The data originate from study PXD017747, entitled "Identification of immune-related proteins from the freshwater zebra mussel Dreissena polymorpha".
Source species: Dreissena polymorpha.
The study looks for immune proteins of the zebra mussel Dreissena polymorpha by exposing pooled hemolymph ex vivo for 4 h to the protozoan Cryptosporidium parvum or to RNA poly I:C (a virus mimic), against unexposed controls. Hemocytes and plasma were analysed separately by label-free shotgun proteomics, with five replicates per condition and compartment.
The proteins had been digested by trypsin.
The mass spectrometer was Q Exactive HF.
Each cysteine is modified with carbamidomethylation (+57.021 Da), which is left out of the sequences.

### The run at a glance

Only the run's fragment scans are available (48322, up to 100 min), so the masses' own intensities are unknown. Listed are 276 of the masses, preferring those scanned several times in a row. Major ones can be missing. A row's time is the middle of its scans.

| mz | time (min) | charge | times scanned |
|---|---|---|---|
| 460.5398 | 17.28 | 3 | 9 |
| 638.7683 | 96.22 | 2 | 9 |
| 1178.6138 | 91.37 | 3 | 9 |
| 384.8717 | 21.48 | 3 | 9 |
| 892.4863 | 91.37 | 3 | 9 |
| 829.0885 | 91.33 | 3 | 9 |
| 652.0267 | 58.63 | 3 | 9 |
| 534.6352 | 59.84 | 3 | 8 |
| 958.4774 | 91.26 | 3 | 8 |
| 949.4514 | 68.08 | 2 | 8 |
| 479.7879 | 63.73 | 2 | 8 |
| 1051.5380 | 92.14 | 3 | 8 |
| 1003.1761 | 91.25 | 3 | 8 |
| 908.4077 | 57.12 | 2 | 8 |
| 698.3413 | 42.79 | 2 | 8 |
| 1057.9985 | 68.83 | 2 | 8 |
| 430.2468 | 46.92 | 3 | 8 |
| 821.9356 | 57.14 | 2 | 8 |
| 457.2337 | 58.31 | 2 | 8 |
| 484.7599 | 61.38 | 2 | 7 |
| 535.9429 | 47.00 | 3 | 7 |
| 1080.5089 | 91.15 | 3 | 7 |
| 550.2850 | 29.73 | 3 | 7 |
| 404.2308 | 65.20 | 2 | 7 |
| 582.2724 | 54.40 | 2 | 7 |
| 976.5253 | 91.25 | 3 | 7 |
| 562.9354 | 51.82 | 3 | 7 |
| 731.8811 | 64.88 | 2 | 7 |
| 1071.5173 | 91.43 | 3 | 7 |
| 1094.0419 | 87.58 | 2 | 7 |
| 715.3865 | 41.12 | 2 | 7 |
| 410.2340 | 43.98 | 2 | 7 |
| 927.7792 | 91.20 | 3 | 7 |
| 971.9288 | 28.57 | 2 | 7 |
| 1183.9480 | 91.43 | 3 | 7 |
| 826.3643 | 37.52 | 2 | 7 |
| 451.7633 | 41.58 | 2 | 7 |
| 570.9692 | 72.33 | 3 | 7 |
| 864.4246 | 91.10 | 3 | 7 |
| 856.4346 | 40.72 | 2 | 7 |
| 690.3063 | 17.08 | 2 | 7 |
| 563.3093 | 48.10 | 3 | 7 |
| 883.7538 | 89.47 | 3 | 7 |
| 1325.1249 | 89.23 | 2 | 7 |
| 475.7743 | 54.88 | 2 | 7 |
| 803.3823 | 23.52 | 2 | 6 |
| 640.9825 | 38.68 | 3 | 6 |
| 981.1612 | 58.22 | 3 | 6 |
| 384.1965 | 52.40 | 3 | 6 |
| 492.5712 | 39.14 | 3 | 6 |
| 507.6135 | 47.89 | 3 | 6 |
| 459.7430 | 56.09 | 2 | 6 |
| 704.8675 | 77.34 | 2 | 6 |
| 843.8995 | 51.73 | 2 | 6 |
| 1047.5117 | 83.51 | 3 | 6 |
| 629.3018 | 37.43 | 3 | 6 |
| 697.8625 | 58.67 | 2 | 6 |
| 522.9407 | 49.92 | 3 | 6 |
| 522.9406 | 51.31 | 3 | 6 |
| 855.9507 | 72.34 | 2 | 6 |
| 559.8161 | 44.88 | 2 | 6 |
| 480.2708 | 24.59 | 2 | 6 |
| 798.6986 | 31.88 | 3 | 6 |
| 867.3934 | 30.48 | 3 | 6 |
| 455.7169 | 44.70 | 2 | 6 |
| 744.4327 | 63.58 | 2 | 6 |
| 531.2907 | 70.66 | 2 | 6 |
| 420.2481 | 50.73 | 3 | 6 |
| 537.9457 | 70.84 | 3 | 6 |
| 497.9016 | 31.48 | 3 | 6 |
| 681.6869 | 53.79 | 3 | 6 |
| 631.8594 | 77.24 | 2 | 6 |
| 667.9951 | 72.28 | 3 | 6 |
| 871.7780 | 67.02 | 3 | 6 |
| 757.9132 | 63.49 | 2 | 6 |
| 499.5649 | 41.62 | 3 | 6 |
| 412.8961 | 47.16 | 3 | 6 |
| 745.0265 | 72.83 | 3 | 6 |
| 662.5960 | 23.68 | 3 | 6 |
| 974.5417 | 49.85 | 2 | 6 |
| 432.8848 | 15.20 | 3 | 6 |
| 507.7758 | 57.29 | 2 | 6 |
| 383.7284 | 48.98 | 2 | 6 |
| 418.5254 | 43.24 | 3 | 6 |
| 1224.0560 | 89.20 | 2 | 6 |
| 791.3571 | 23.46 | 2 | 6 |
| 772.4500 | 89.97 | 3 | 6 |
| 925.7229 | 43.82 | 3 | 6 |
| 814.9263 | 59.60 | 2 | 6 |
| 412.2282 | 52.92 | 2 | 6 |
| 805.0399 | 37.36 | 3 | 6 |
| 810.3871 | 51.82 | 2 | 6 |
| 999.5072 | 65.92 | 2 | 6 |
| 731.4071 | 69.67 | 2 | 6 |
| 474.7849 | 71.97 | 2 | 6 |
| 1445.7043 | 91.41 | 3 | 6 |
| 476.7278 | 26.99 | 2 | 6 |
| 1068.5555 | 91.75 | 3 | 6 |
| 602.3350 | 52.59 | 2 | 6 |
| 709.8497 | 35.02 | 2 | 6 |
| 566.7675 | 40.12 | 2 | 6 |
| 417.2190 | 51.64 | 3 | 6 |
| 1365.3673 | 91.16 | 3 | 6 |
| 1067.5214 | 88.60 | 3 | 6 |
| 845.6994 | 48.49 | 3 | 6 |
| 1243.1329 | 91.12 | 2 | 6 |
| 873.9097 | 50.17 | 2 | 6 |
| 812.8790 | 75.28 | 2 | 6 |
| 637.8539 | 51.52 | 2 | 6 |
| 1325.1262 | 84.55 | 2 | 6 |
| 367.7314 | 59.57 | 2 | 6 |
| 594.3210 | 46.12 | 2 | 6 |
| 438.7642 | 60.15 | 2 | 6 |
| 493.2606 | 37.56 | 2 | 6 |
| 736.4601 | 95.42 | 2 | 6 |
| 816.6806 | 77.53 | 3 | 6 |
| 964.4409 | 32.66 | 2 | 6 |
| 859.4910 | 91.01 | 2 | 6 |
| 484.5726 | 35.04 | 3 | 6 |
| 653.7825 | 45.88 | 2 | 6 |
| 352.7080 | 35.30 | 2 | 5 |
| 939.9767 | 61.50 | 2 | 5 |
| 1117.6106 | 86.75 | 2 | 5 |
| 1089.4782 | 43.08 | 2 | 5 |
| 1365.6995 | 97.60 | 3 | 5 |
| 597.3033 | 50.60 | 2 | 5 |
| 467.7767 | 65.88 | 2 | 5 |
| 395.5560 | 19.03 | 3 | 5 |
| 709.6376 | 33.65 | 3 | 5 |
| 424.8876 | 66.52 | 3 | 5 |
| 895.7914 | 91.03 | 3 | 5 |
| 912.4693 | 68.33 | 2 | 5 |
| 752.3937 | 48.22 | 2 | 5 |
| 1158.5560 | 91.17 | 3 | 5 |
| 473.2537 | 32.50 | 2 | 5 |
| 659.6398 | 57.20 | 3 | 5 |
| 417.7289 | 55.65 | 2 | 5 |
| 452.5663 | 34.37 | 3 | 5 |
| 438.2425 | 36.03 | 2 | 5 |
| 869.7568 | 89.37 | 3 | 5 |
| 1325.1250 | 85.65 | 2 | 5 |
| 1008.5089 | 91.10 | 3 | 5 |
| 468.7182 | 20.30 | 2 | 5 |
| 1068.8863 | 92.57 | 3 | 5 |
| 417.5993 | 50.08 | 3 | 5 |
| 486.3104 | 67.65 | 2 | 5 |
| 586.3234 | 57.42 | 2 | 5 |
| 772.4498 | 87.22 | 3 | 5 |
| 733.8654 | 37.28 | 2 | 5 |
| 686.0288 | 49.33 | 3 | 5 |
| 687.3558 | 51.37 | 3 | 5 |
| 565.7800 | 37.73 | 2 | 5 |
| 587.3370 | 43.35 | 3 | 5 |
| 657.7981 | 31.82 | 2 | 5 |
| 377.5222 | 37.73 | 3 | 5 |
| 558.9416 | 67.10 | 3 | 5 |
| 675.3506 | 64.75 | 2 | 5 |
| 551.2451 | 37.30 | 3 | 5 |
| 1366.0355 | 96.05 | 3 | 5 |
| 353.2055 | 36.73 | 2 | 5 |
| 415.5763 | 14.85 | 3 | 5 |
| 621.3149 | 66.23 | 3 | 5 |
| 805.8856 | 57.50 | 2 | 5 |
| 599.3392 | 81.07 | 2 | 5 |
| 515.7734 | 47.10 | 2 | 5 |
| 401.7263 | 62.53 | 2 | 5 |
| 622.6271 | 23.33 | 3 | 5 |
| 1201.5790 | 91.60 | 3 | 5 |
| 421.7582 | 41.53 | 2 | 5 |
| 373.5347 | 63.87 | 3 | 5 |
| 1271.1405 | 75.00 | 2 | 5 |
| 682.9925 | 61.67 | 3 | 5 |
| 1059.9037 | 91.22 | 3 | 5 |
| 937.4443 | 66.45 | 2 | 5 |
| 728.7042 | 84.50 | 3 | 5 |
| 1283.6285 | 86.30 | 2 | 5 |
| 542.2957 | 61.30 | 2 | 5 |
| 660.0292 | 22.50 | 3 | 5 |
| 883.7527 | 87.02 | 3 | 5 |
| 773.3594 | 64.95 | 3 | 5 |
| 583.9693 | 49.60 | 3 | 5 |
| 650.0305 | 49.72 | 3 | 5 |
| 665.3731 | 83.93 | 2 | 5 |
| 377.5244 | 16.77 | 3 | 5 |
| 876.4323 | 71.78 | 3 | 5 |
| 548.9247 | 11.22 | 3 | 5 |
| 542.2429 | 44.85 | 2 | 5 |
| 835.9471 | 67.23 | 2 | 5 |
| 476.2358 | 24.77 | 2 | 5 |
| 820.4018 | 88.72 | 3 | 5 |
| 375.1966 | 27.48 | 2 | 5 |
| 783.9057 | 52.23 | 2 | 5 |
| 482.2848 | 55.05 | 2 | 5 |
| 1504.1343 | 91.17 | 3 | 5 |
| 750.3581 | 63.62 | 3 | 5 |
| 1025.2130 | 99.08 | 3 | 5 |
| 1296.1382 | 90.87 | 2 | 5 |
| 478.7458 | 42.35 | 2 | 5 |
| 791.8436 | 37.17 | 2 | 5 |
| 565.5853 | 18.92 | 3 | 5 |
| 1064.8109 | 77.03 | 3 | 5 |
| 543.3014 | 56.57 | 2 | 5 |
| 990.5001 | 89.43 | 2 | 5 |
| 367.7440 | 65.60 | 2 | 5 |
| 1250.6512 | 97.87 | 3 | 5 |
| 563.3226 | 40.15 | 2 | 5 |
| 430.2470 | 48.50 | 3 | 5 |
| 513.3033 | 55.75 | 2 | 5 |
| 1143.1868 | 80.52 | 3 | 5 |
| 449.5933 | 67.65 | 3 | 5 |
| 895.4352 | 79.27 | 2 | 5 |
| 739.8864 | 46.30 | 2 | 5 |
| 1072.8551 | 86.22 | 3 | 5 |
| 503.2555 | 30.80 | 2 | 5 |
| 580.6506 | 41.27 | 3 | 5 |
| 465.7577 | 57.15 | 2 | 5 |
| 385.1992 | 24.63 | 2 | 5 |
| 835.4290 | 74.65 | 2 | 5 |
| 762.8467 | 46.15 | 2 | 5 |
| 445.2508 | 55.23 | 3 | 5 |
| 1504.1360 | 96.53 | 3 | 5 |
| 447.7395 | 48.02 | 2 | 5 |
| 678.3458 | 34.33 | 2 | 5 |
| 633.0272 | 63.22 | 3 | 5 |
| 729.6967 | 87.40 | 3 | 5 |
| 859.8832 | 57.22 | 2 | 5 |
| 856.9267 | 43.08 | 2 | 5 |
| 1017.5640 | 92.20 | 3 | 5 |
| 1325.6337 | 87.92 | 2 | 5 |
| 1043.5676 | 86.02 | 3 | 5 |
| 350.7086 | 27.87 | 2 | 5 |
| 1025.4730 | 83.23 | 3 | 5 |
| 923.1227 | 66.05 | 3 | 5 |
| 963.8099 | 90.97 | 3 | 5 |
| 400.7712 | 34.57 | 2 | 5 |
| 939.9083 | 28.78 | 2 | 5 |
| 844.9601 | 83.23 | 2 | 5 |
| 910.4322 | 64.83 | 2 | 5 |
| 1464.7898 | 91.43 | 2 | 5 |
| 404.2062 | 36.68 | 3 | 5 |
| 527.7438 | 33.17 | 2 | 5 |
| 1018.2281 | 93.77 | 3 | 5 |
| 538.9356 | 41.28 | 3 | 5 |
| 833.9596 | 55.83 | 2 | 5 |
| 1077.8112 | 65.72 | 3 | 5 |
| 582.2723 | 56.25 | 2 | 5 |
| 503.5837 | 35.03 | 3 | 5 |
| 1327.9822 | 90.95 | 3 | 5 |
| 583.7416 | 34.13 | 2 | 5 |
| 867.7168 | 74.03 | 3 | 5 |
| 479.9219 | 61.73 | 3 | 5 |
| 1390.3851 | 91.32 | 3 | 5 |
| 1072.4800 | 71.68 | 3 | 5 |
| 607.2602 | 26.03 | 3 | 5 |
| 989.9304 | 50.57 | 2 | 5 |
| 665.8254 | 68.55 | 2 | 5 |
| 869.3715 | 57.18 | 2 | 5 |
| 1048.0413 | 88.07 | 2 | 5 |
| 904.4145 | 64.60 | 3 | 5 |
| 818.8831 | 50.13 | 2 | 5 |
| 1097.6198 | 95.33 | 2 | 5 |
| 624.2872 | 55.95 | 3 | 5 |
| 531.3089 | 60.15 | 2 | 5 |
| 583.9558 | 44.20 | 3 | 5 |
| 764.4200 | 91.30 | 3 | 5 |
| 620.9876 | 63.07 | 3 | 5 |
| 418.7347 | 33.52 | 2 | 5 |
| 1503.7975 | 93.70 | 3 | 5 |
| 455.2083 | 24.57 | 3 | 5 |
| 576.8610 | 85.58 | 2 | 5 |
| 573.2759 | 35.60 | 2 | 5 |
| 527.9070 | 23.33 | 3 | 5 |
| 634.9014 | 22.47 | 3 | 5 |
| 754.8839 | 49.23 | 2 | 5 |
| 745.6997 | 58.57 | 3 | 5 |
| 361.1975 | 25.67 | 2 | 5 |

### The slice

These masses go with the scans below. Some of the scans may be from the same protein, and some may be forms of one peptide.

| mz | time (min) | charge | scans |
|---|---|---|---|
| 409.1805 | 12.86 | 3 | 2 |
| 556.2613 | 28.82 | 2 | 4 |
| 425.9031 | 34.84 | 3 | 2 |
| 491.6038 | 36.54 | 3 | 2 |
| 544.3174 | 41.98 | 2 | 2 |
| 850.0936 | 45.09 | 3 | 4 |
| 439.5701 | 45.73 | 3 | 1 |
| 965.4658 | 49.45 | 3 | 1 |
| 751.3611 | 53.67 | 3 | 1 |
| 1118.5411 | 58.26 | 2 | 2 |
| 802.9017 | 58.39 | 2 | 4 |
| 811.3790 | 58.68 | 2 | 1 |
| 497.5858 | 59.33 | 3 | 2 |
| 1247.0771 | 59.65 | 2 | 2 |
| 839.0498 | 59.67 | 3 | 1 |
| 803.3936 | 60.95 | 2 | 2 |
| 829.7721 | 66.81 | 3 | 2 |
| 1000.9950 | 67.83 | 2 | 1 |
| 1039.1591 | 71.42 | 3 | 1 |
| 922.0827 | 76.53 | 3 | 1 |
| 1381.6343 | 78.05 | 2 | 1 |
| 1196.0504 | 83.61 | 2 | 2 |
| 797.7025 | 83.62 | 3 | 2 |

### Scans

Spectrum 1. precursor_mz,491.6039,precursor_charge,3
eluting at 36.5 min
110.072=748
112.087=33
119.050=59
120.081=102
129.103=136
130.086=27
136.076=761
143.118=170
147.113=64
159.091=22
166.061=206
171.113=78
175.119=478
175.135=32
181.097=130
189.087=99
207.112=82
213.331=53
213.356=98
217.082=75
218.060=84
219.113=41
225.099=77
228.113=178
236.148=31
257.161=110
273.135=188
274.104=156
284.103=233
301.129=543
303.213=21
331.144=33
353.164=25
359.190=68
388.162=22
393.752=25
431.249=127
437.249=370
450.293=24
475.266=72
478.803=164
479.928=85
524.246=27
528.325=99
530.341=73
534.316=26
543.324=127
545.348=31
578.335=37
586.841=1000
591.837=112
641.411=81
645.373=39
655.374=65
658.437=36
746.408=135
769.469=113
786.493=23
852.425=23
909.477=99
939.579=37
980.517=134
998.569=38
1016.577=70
Interpretation: YHSEGIQLTIRR (confidence 99%)
Peak assignments: Imm-H 110.07, Imm-R-NH3 112.09, Imm-Y 136.08, int(GI-CO) 143.12, int(GI) 171.11, y1 175.12, int(SE-CO) 189.09, int(SE) 217.08, int(HS) 225.10, a2 273.14, int(SEG) 274.10, b2 301.13, b3 388.16, y6++ 393.75, y11+++ 437.25, y7++ 450.29, y8++ 478.80, y4-NH3 528.33, y9-H2O++ 534.32, y9++ 543.32, y4 545.35, y10-NH3++ 578.34, y10++ 586.84, y5-NH3 641.41, y11++ 655.37, y5 658.44, y6-NH3 769.47, y6 786.49, y8-NH3 939.58

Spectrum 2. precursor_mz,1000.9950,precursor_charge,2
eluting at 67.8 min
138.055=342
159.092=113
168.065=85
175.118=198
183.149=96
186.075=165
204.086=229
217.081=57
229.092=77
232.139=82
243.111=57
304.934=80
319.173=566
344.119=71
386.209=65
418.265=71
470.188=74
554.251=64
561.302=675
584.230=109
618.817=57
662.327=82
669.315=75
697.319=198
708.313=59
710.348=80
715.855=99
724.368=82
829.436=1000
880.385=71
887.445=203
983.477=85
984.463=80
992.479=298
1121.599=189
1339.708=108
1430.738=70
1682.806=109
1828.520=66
Interpretation: NNDPIPNN[+0.9840]GRFTILDSGR (confidence 90%)
Peak assignments: y1 175.12, b2 229.09, y2 232.14, y3 319.17, b3 344.12, b5 554.25, y10++ 561.30, y11++ 618.82, y13-NH3++ 715.86, y13++ 724.37, y15++ 829.44, b8 880.39, precursor-NH3++ 992.48, y10 1121.60, b15 1682.81

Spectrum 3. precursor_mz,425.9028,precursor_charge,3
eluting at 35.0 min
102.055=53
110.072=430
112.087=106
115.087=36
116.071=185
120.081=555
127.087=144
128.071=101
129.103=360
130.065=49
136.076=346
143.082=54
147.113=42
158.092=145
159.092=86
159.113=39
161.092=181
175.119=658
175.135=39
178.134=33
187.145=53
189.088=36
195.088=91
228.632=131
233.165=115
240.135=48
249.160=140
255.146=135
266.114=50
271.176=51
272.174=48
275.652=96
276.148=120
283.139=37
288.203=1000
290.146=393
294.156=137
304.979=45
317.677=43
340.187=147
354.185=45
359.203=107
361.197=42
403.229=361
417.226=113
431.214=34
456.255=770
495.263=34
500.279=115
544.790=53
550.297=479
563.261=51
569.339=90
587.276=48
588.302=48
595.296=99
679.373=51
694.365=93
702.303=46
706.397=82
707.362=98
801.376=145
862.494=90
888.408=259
Interpretation: LYHGVHLPSPR (confidence 99%)
Peak assignments: Imm-H 110.07, Imm-R-NH3 112.09, Imm-Y 136.08, y1-NH3 158.09, y1 175.12, y4++ 228.63, a2 249.16, y2-NH3 255.15, y2 272.17, int(HGV) 294.16, b6++ 354.19, y3 359.20, int(HGVH) 431.21, y4 456.26, y9++ 500.28, y5 569.34, y6 706.40, b6 707.36, y8 862.49

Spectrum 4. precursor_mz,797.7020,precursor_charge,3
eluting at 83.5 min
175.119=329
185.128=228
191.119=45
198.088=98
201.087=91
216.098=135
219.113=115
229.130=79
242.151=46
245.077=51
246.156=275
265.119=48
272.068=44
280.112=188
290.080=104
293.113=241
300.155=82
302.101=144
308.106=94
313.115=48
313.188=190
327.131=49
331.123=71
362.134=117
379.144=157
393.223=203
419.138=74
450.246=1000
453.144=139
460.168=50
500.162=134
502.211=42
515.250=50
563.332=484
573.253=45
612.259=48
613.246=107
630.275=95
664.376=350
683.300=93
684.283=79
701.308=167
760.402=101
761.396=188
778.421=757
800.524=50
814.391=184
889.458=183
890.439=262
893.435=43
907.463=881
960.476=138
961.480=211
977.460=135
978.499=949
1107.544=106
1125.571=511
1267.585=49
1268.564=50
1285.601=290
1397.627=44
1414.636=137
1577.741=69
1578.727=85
Interpretation: AIQSDEGLYECFAENTLGFAR (confidence 99%)
Peak assignments: y1 175.12, b2 185.13, int(FA-CO) 191.12, int(QS-H2O) 198.09, int(AE) 201.09, int(QS) 216.10, int(FA) 219.11, y2-NH3 229.13, int(IQ) 242.15, int(DE) 245.08, y2 246.16, int(YE-CO) 265.12, int(EC-H2O) 272.07, int(CF-CO) 280.11, int(EC) 290.08, int(YE) 293.11, int(EGL) 300.16, int(DEG) 302.10, int(CF) 308.11, int(QSD-H2O) 313.12, b3 313.19, int(QSD) 331.12, int(CFA) 379.14, y3 393.22, y4 450.25, int(YEC) 453.14, int(QSDE) 460.17, b5 515.25, y5 563.33, y6 664.38, b7-H2O 683.30, b7-NH3 684.28, b7 701.31, y7-H2O 760.40, y7-NH3 761.40, y7 778.42, b8 814.39, y8-H2O 889.46, y8-NH3 890.44, y8 907.46, y9-H2O 960.48, y9-NH3 961.48, b9 977.46, y9 978.50, y10-H2O 1107.54, y10 1125.57, y11-H2O 1267.59, y11-NH3 1268.56, y11 1285.60, y12-NH3 1397.63, y12 1414.64

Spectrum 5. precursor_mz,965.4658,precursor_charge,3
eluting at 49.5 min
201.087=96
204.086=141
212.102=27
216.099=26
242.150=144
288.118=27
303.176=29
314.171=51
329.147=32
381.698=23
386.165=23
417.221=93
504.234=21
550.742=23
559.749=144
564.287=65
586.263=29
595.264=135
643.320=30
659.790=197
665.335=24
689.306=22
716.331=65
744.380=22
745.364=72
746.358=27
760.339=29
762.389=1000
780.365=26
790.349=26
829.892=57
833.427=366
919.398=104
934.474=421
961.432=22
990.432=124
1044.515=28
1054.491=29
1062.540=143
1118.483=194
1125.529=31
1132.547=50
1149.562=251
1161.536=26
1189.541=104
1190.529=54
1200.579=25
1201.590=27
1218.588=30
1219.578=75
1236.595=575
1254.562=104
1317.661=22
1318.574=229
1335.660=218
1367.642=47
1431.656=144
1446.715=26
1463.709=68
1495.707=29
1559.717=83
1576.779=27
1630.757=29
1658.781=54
Interpretation: AESAAGRM[+15.9949]EAQAELQVSSQTAPTFNQR (confidence 99%)
Peak assignments: b2 201.09, int(SQ) 216.10, int(LQ) 242.15, b3 288.12, y2 303.18, int(AEL) 314.17, int(EAQ) 329.15, y6++ 381.70, y3 417.22, b11-H2O++ 550.74, b11++ 559.75, y4 564.29, b12-H2O++ 586.26, b12++ 595.26, b7 643.32, b13++ 659.79, y5 665.34, b14++ 716.33, y6-H2O 744.38, y6-NH3 745.36, y6 762.39, b15++ 780.37, b8 790.35, b16++ 829.89, y7 833.43, b9 919.40, y8 934.47, b10 990.43, y9-H2O 1044.52, b11-CH4SO 1054.49, y9 1062.54, b11 1118.48, b12-CH4SO 1125.53, y10-NH3 1132.55, y10 1149.56, a12 1161.54, b12 1189.54, y11-H2O 1218.59, y11-NH3 1219.58, y11 1236.60, y12-H2O 1317.66, b13 1318.57, y12 1335.66, b14 1431.66, y13-NH3 1446.72, y13 1463.71, b15-CH4SO 1495.71, b15 1559.72, b16 1658.78

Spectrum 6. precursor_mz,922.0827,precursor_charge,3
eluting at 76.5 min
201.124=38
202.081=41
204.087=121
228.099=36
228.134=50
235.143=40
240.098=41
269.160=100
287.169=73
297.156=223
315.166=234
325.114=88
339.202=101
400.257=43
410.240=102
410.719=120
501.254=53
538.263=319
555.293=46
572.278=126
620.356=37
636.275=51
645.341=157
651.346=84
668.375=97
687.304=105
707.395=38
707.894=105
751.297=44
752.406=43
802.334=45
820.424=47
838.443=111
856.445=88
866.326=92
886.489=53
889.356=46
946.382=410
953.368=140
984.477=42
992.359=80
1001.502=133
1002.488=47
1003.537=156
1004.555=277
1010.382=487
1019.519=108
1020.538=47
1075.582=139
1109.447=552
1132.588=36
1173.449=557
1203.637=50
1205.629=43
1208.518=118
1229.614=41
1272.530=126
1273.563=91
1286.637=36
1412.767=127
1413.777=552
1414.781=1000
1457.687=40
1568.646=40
Interpretation: QQLNALTSYIDGSTVYGSDDNM[+15.9949]AER (confidence 99%)
Peak assignments: b2-NH3 240.10, b5-NH3 538.26, b5 555.29, y5-CH4SO 572.28, y5 636.28, b6-NH3 651.35, b6 668.38, y6-CH4SO 687.30, y6 751.30, b7-NH3 752.41, y7-CH4SO 802.33, b8-H2O 838.44, b8 856.45, y7 866.33, y17-NH3++ 946.38, y8 953.37, y9-H2O 992.36, b9-H2O 1001.50, b9-NH3 1002.49, y9 1010.38, b9 1019.52, y10-CH4SO 1109.45, b10 1132.59, y10 1173.45, y11-CH4SO 1208.52, b11-H2O 1229.61, y11 1272.53, b12-H2O 1286.64, y15-CH4SO 1568.65
Probable co-eluting peptide: GGSIIPLQAPEVTTTLSR, 2+, precursor 920.51. Ions: b3 202.08, b4 315.17, y9 1003.54, y13 1412.77

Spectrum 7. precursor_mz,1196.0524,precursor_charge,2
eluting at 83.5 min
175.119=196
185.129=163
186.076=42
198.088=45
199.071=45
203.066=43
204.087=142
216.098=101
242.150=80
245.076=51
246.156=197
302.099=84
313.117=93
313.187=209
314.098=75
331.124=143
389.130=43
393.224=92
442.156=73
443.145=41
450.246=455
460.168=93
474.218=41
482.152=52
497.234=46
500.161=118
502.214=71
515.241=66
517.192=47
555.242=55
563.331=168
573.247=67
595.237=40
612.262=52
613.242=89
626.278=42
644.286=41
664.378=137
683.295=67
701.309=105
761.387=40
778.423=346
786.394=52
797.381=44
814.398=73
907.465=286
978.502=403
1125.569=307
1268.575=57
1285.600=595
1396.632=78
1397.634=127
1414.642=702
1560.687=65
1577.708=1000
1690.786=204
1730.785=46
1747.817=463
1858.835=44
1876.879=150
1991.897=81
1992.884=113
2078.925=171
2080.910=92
The same neutral mass as scan 4, in a different charge state and at about the same time. Recurring here: scan 4's y5, y6, y7, y8, y9, y10, y11 and y12.
Interpretation: AIQSDEGLYECFAENTLGFAR (confidence 99%)
Peak assignments: y1 175.12, b2 185.13, int(QS-H2O) 198.09, int(SD) 203.07, int(QS) 216.10, int(IQ) 242.15, int(DE) 245.08, y2 246.16, int(DEG) 302.10, int(QSD-H2O) 313.12, b3 313.19, int(QSD) 331.12, int(SDEG) 389.13, y3 393.22, y4 450.25, int(QSDE) 460.17, b5-H2O 497.23, y5 563.33, b6-H2O 626.28, b6 644.29, y6 664.38, b7-H2O 683.30, b7 701.31, y7 778.42, a8 786.39, b8 814.40, y8 907.47, y9 978.50, y10 1125.57, y11-NH3 1268.58, y11 1285.60, y12-H2O 1396.63, y12-H2O isotope 1397.63, y12 1414.64, y13-NH3 1560.69, y13 1577.71, y14 1690.79, y15-NH3 1730.79, y15 1747.82, y16-H2O 1858.84, y17 1991.90, y17 isotope 1992.88, y18 2078.93

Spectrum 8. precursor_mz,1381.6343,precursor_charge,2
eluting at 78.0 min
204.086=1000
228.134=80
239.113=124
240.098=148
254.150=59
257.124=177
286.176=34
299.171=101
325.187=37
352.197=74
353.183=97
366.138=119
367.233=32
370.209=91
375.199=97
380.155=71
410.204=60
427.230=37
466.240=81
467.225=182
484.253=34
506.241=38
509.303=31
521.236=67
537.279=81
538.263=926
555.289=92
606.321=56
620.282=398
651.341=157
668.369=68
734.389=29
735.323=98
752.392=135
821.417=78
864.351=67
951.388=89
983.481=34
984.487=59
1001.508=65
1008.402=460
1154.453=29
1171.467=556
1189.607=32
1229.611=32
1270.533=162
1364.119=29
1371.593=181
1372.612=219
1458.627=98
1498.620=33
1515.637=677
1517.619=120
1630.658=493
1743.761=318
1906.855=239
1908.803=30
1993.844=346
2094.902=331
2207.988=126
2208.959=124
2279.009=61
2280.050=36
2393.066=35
Interpretation: unknown

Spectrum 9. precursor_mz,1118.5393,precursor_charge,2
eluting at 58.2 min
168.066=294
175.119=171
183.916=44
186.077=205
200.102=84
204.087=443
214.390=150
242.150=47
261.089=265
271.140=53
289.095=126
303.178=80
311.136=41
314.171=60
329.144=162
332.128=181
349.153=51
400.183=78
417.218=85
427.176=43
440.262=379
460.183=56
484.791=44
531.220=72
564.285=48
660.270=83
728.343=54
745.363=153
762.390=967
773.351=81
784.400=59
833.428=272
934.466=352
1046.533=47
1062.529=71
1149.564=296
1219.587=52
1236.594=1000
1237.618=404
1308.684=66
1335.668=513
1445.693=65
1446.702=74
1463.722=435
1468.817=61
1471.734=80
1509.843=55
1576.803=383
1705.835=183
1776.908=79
Compared with scan 5, this peptide measures about 658.31 Da lighter. Shared peaks include scan 5's y6, y7, y8, y9, y10, y11, y12 and y13. Moved by the same mass: scan 5's b9 to 261.09 (b2 here), b10 to 332.13 (b3 here), b11 to 460.18 (b4 here), b12 to 531.22 (b5 here), b13 to 660.27 (b6 here).
Interpretation: MEAQAELQVSSQTAPTFNQR (confidence 99%)
Peak assignments: y1 175.12, int(AQ) 200.10, int(LQ) 242.15, b2 261.09, int(AQA) 271.14, y2 303.18, int(EAQ-H2O) 311.14, int(AEL) 314.17, int(EAQ) 329.14, b3 332.13, int(EAQA) 400.18, y3 417.22, b4 460.18, b5 531.22, y4 564.29, b6 660.27, y6-NH3 745.36, y6 762.39, b7 773.35, y7 833.43, y8 934.47, y9 1062.53, y10 1149.56, y11-NH3 1219.59, y11 1236.59, y12 1335.67, y13-H2O 1445.69, y13-NH3 1446.70, y13 1463.72, y14 1576.80, y15 1705.84, y16 1776.91

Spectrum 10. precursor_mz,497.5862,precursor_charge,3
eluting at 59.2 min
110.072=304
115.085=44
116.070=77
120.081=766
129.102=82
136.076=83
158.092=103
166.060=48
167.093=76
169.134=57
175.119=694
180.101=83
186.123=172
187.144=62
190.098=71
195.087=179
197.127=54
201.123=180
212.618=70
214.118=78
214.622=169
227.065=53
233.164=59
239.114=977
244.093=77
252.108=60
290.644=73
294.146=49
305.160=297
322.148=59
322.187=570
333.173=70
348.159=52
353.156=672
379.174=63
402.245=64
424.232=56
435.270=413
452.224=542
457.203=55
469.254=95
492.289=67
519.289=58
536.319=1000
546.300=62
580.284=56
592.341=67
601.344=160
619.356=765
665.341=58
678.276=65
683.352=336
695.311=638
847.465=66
Interpretation: THNVQDLM[+15.9949]TLFR (confidence 99%)
Peak assignments: Imm-H 110.07, Imm-F 120.08, y1-NH3 158.09, y1 175.12, int(NV-CO) 186.12, int(NV) 214.12, b2 239.11, int(QD) 244.09, int(HN) 252.11, b5++ 290.64, y2-NH3 305.16, y2 322.19, y5-H2O++ 333.17, b6++ 348.16, b3 353.16, a4 424.23, y3 435.27, b4 452.22, int(NVQD) 457.20, y4-NH3 519.29, y4 536.32, b5 580.28, y5-CH4SO 619.36, y5-H2O 665.34, b6-NH3 678.28, y5 683.35, b6 695.31, y7-CH4SO 847.47

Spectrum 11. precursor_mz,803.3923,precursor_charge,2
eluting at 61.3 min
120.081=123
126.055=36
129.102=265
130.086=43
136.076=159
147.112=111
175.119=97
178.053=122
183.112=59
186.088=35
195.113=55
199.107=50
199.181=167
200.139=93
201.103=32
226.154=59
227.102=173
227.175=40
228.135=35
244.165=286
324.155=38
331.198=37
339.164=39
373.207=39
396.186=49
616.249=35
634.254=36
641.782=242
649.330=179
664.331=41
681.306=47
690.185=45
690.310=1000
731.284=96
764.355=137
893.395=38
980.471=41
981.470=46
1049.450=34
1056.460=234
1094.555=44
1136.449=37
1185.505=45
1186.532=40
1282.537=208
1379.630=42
Interpretation: LLPPEYEN[+0.9840]GFNSPK (confidence 99%)
Peak assignments: Imm-F 120.08, y1-H2O 129.10, y1-NH3 130.09, Imm-Y 136.08, y1 147.11, int(PP) 195.11, int(PE-CO) 199.11, a2 199.18, y2-H2O 226.15, int(PE) 227.10, b2 227.18, y2 244.17, int(PPE) 324.16, y3 331.20, y11++ 641.78, y6 649.33, y12-H2O++ 681.31, y12++ 690.31, int(PPEYEN[+0.9840]) 731.28, y7 764.36, y8 893.40, y9 1056.46, y10 1185.51

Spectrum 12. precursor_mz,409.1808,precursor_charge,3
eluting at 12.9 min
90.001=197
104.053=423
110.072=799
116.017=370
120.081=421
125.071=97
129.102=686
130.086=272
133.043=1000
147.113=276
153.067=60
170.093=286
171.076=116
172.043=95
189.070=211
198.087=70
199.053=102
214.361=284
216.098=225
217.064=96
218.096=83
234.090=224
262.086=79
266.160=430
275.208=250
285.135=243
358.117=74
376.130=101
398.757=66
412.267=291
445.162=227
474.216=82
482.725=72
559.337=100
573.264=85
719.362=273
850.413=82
Interpretation: CTNMCFHKK (confidence 99%)
Peak assignments: Imm-M 104.05, Imm-H 110.07, Imm-F 120.08, y1-H2O 129.10, y1-NH3 130.09, a1 133.04, y1 147.11, int(TN-H2O) 198.09, int(TN) 216.10, a2 234.09, b2 262.09, int(HK) 266.16, y2 275.21, int(FH) 285.14, b3-H2O 358.12, b3 376.13, y3 412.27, int(CFH) 445.16, y7-NH3++ 474.22, y7++ 482.73, y4 559.34, int(CFHK) 573.26, y5 719.36, y6 850.41

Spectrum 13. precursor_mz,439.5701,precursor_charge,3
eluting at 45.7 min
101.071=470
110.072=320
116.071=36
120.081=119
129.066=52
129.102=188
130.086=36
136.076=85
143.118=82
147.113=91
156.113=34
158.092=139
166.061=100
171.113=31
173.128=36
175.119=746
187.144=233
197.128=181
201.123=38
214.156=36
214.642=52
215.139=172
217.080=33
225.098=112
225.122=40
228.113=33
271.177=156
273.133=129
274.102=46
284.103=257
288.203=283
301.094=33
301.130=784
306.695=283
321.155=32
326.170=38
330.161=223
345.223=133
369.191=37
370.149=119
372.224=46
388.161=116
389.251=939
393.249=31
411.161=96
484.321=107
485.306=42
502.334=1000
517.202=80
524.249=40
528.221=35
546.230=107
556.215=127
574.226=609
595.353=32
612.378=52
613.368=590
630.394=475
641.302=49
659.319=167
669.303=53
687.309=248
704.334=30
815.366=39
Relative to scan 1, the neutral mass is about 156.10 Da lighter. Shared peaks include that scan's b2, b3 and y1. Moved by the same mass: that scan's y4 to 389.25 (y3 here), y5 to 502.33 (y4 here), y6 to 630.39 (y5 here).
Interpretation: YHSEGIQLTIR (confidence 99%)
Peak assignments: Imm-Q 101.07, Imm-H 110.07, Imm-Y 136.08, int(GI-CO) 143.12, y1-NH3 158.09, int(GI) 171.11, y1 175.12, int(LT-CO) 187.14, int(LT-H2O) 197.13, int(LT) 215.14, int(SE) 217.08, int(HS) 225.10, y2-NH3 271.18, a2 273.13, int(SEG) 274.10, y2 288.20, b2 301.13, y5-H2O++ 306.70, b3-H2O 370.15, y3-NH3 372.22, b3 388.16, y3 389.25, int(HSEG) 411.16, y4-H2O 484.32, y4-NH3 485.31, y4 502.33, b4 517.20, a5 546.23, b5-H2O 556.22, b5 574.23, y5-H2O 612.38, y5-NH3 613.37, y5 630.39, a6 659.32, b6-H2O 669.30, b6 687.31, b7 815.37

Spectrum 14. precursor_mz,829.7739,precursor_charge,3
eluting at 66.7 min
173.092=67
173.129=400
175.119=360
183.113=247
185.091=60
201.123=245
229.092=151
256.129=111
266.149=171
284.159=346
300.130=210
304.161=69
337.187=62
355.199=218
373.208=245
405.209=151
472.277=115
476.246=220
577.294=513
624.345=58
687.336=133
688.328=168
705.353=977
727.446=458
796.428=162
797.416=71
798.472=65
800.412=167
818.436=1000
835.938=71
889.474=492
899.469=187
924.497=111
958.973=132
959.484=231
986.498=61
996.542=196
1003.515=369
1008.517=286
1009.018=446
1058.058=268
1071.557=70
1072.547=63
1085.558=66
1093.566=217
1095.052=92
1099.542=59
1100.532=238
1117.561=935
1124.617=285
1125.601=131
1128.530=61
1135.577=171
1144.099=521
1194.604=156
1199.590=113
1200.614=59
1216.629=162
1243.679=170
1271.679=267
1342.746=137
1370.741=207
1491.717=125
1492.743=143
Interpretation: VTTAVVRPGDQFVNNAIQTATER (confidence 99%)
Peak assignments: int(TA) 173.09, a2 173.13, y1 175.12, b2-H2O 183.11, b2 201.12, int(NN) 229.09, b3-H2O 284.16, int(NNA) 300.13, y2 304.16, b4-H2O 355.20, b4 373.21, y3 405.21, b5 472.28, y4 476.25, y5 577.29, y6-H2O 687.34, y6-NH3 688.33, y6 705.35, b7 727.45, y7 818.44, y8 889.47, y17++ 958.97, y9-NH3 986.50, b10 996.54, y9 1003.52, y18++ 1008.52, y18++ isotope 1009.02, y19++ 1058.06, y20++ 1093.57, y10-H2O 1099.54, y10-NH3 1100.53, y10 1117.56, y21-NH3++ 1135.58, y21++ 1144.10, y11 1216.63, a12 1243.68, b12 1271.68, a13 1342.75, b13 1370.74

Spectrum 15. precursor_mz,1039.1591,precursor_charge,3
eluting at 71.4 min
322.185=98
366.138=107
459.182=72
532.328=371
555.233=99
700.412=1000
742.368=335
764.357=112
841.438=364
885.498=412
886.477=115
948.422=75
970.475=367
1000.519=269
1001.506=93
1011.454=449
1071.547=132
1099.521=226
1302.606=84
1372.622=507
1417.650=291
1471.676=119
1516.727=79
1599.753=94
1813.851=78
Interpretation: RVDEIEVEEGTDVQVDCAADGQPAPIFR (confidence 99%)
Peak assignments: y2 322.19, y4 532.33, y6 700.41, b6 742.37, b7 841.44, y8 885.50, b8 970.48, y9 1000.52, y10 1071.55, b9 1099.52, y12 1302.61, b12 1372.62, y13 1417.65, b13 1471.68, y14 1516.73, b14 1599.75, b16 1813.85

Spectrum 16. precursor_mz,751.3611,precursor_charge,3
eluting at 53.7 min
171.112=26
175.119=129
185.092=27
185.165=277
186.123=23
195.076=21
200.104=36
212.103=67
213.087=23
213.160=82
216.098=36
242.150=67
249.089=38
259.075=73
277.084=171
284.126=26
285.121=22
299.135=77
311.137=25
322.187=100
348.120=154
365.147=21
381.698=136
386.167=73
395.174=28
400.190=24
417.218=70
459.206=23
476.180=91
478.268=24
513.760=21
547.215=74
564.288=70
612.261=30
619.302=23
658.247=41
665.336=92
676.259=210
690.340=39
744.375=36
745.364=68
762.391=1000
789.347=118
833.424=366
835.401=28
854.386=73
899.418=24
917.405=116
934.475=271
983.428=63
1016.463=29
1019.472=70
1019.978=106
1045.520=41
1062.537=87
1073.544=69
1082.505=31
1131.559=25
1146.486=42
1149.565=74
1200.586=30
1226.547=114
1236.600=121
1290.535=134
Against scan 9, this peptide measures about 16.00 Da heavier. The peaks in common include that scan's y3, y4, y6, y7, y8, y9, y10 and y11. Shifted by that mass: scan 9's b2 to 277.08, b3 to 348.12, b4 to 476.18, b5 to 547.22, b6 to 676.26.
Interpretation: M[+15.9949]EAQAELQVSSQTAPTFNQR (confidence 99%)
Peak assignments: y1 175.12, int(AQ) 200.10, b2-CH4SO 213.09, int(SQ) 216.10, int(LQ) 242.15, a2 249.09, b2-H2O 259.08, b2 277.08, b3-CH4SO 284.13, b3 348.12, y6++ 381.70, y3-NH3 400.19, y3 417.22, b4 476.18, b5 547.22, y4 564.29, b6-CH4SO 612.26, b6-H2O 658.25, y5 665.34, b6 676.26, y6-H2O 744.38, precursor-H2O+++ 745.36, y6 762.39, b7 789.35, y7 833.42, b8 917.41, y8 934.48, b9 1016.46, y9-NH3 1045.52, y9 1062.54, y10-H2O 1131.56, y10 1149.57, y11 1236.60

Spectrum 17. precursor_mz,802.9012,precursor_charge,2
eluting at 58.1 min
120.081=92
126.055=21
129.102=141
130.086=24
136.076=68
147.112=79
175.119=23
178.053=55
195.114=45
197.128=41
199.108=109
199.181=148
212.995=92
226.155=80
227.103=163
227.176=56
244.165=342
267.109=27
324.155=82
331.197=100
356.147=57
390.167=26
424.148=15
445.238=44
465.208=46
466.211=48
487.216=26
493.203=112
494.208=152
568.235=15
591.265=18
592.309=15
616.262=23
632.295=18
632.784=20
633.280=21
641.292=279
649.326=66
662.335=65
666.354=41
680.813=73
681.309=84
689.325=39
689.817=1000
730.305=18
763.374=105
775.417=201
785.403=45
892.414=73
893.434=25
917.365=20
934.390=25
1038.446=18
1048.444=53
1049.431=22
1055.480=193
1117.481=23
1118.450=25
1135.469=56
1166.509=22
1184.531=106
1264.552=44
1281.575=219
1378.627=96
Relative to scan 11, the neutral mass is about 0.98 Da lighter. The peaks in common include that scan's b2, y1, y2, y3 and y6. Moved by the same mass, divided by the ion's charge: scan 11's y7 to 763.37, y8 to 892.41, y9 to 1055.48, y10 to 1184.53, y11++ to 641.29.
Interpretation: LLPPEYENGFNSPK (confidence 99%)
Peak assignments: Imm-F 120.08, y1-H2O 129.10, y1-NH3 130.09, Imm-Y 136.08, y1 147.11, int(PP) 195.11, int(PE-CO) 199.11, a2 199.18, y2-H2O 226.16, int(PE) 227.10, b2 227.18, y2 244.17, int(PPE) 324.16, y3 331.20, int(PEY) 390.17, y4 445.24, int(PPEY) 487.22, y5 592.31, int(PPEYE) 616.26, y11-NH3++ 632.78, y11++ 641.29, y6 649.33, y12-H2O++ 680.81, y12-NH3++ 681.31, y12++ 689.82, int(PPEYEN) 730.31, y7 763.37, y8 892.41, y9-NH3 1038.45, y9 1055.48, y10-H2O 1166.51, y10 1184.53, y11-NH3 1264.55, y11 1281.58, y12 1378.63

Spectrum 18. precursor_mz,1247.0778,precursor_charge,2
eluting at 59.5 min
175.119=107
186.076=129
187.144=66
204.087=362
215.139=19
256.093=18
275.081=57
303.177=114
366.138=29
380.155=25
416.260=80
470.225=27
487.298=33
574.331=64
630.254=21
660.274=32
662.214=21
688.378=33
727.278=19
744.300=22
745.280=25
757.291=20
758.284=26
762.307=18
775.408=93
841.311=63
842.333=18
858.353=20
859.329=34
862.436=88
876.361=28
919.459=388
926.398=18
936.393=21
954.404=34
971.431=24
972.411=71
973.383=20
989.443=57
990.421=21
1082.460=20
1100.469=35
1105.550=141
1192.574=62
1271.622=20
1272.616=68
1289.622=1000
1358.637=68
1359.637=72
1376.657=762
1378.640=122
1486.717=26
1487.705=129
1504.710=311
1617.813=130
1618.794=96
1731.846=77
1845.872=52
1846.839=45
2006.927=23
Interpretation: TLDGTCNNLQSPSWGSSNSALQR (confidence 99%)
Peak assignments: y1 175.12, a2 187.14, b2 215.14, int(CN) 275.08, y2 303.18, y3 416.26, b5-H2O 470.23, y4 487.30, y5 574.33, b6-H2O 630.25, y6 688.38, b7-H2O 744.30, b7-NH3 745.28, b7 762.31, y7 775.41, b8-H2O 858.35, b8-NH3 859.33, y8 862.44, b8 876.36, y9 919.46, b9-H2O 971.43, b9-NH3 972.41, b9 989.44, b10-NH3 1100.47, y10 1105.55, y11 1192.57, y12-H2O 1271.62, y12-NH3 1272.62, y12 1289.62, y13-H2O 1358.64, y13-NH3 1359.64, y13 1376.66, y14-H2O 1486.72, y14-NH3 1487.71, y14 1504.71, y15 1617.81, y16 1731.85, y17 1845.87

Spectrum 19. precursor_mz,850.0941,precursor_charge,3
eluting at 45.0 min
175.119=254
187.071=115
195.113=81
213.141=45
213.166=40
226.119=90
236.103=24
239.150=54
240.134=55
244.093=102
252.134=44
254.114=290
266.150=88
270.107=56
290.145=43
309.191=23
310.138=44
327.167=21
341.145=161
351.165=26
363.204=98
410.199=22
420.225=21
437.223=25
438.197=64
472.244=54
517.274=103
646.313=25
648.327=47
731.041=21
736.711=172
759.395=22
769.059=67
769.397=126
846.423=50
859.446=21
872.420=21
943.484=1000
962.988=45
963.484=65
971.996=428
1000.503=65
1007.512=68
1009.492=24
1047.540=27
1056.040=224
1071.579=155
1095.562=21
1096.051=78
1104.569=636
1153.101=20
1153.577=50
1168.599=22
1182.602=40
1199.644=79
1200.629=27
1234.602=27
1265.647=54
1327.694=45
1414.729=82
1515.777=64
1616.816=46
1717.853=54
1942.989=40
Interpretation: DAGPPPAPQTTTSQQKPSLENIDR (confidence 75%)
Peak assignments: y1 175.12, b2 187.07, int(PP) 195.11, int(PQ) 226.12, b3 244.09, int(GPP) 252.13, int(PPA) 266.15, y2 290.15, int(PQT) 327.17, b4 341.15, int(PPPA) 363.20, b5 438.20, y8++ 472.24, y4 517.27, y5 646.31, y6 759.40, y21+++ 769.06, y21+++ isotope 769.40, y7 846.42, y15++ 859.45, y8 943.48, y17-H2O++ 962.99, y17-NH3++ 963.48, y17++ 972.00, y18++ 1007.51, y19-NH3++ 1047.54, y19++ 1056.04, y9 1071.58, y20-H2O++ 1095.56, y20-NH3++ 1096.05, y20++ 1104.57, y21++ 1153.10, y10-NH3 1182.60, y10 1199.64, y11 1327.69, y12 1414.73, y13 1515.78, y14 1616.82, y15 1717.85, y17 1942.99

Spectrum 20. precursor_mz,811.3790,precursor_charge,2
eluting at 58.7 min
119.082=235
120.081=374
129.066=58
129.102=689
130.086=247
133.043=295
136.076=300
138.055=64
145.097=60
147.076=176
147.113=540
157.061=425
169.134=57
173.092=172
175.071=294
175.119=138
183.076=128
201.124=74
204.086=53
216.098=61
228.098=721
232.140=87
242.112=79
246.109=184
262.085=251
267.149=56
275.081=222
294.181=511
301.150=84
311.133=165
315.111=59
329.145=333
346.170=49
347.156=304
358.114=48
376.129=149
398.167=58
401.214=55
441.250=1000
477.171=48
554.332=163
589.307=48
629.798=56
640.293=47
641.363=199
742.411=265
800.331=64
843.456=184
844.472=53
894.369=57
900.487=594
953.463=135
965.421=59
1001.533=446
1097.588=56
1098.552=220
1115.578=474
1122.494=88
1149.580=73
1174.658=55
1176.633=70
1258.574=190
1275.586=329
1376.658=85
Interpretation: SSATCNTGTTSIFFK (confidence 99%)
Peak assignments: Imm-F 120.08, y1-H2O 129.10, y1-NH3 130.09, Imm-C(cam) 133.04, int(AT-CO) 145.10, a2 147.08, y1 147.11, b2-H2O 157.06, int(AT) 173.09, b2 175.07, int(SI) 201.12, int(NT) 216.10, b3-H2O 228.10, b3 246.11, int(TC) 262.09, int(CN) 275.08, y2 294.18, b4-H2O 329.15, b4 347.16, int(TCN) 376.13, y3 441.25, y4 554.33, y11-NH3++ 629.80, y5 641.36, y6 742.41, y7 843.46, y8 900.49, y9 1001.53, y10-NH3 1098.55, y10 1115.58, y11-NH3 1258.57, y11 1275.59, y12 1376.66

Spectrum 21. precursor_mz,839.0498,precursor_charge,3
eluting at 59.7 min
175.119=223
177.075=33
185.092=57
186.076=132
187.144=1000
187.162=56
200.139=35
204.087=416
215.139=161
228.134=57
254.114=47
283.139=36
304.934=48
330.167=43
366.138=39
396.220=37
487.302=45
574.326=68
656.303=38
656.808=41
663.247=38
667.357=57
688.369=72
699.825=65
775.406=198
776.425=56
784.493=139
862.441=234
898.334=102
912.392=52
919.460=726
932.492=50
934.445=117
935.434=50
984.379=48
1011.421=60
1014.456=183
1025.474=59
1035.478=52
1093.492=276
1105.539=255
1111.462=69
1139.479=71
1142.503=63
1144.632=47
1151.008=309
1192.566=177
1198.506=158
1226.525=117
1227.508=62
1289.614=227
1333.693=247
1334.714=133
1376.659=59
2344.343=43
Interpretation: no reliable match

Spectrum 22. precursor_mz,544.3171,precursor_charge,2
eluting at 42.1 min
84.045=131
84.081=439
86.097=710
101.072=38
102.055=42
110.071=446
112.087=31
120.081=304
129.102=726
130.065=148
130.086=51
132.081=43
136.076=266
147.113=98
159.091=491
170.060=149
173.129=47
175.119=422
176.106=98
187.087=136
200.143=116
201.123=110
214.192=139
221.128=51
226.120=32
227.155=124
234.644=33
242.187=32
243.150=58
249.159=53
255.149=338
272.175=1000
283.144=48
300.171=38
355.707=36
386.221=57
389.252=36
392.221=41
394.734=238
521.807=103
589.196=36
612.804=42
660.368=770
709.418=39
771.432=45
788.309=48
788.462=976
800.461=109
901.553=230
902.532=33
Interpretation: WIKDGVTLR (confidence 98%)
Peak assignments: Imm-K-NH3 84.08, Imm-L/I 86.10, Imm-R-NH3 112.09, Imm-W 159.09, int(VT-CO) 173.13, y1 175.12, int(VT) 201.12, int(IK-CO) 214.19, int(IK) 242.19, a2 272.18, b2 300.17, y7-NH3++ 386.22, y3 389.25, y7++ 394.73, y6 660.37, y7-NH3 771.43, y7 788.46, y8 901.55

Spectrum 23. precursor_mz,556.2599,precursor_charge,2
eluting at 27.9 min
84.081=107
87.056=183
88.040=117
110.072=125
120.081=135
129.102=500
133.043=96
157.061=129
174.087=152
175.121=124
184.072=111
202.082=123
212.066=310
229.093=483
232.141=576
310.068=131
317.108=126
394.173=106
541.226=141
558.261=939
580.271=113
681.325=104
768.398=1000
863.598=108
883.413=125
Against scan 2, the neutral mass is about 889.47 Da lighter. Shared peaks include that scan's b2, y1 and y2.
Interpretation: NNDPIPNN[+0.9840]GR (confidence 98%)
Peak assignments: a1 87.06, Imm-D 88.04, y1 175.12, b2-NH3 212.07, b2 229.09, y2 232.14, y5 558.26, y7 768.40

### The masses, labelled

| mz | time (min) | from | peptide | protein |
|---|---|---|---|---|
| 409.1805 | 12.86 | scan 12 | CTNMCFHKK | Peroxidasin (A0A9D4CW58) |
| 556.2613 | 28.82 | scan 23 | NNDPIPNN[+0.9840]GR | Peroxidasin (A0A9D4CW58) |
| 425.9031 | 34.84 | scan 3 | LYHGVHLPSPR | Peroxidasin (A0A9D4CW58) |
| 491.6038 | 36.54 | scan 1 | YHSEGIQLTIRR | Peroxidasin (A0A9D4CW58) |
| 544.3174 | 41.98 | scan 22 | WIKDGVTLR | Peroxidasin (A0A9D4CW58) |
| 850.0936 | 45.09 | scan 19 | DAGPPPAPQTTTSQQKPSLENIDR (uncertain) | - |
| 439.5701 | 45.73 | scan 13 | YHSEGIQLTIR | Peroxidasin (A0A9D4CW58) |
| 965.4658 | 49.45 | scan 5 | AESAAGRM[+15.9949]EAQAELQVSSQTAPTFNQR | Peroxidasin (A0A9D4CW58) |
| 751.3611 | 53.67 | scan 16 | M[+15.9949]EAQAELQVSSQTAPTFNQR | Peroxidasin (A0A9D4CW58) |
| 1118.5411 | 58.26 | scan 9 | MEAQAELQVSSQTAPTFNQR | Peroxidasin (A0A9D4CW58) |
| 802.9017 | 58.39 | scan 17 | LLPPEYENGFNSPK | Peroxidasin (A0A9D4CW58) |
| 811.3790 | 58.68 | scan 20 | SSATCNTGTTSIFFK | Peroxidasin (A0A9D4CW58) |
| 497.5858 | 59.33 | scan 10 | THNVQDLM[+15.9949]TLFR | Peroxidasin (A0A9D4CW58) |
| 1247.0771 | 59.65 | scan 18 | TLDGTCNNLQSPSWGSSNSALQR | Peroxidasin (A0A9D4CW58) |
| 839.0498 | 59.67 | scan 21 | unknown | - |
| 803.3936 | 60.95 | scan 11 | LLPPEYEN[+0.9840]GFNSPK | Peroxidasin (A0A9D4CW58) |
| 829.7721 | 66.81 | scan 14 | VTTAVVRPGDQFVNNAIQTATER | Peroxidasin (A0A9D4CW58) |
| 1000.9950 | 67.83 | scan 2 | NNDPIPNN[+0.9840]GRFTILDSGR | Peroxidasin (A0A9D4CW58) |
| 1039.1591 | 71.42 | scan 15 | RVDEIEVEEGTDVQVDCAADGQPAPIFR | Peroxidasin (A0A9D4CW58) |
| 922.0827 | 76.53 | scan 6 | QQLNALTSYIDGSTVYGSDDNM[+15.9949]AER | Peroxidasin (A0A9D4CW58) |
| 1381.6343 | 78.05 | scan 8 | unknown | - |
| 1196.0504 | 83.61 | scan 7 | AIQSDEGLYECFAENTLGFAR | Peroxidasin (A0A9D4CW58) |
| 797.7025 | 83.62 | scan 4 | AIQSDEGLYECFAENTLGFAR | Peroxidasin (A0A9D4CW58) |

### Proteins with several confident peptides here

- Scans 1, 2, 3, 4, 5, 6, 7, 9, 10, 11, 12, 13, 14, 15, 16, 17, 18, 20, 22 and 23: 17 peptides of Peroxidasin (DPMN_039541, A0A9D4CW58). These scans cover residues 13-30, 49-112, 117-149, 156-178, 196-207, 276-284, 287-323, 330-340, 424-438 and 444-468 of its 1017 residues.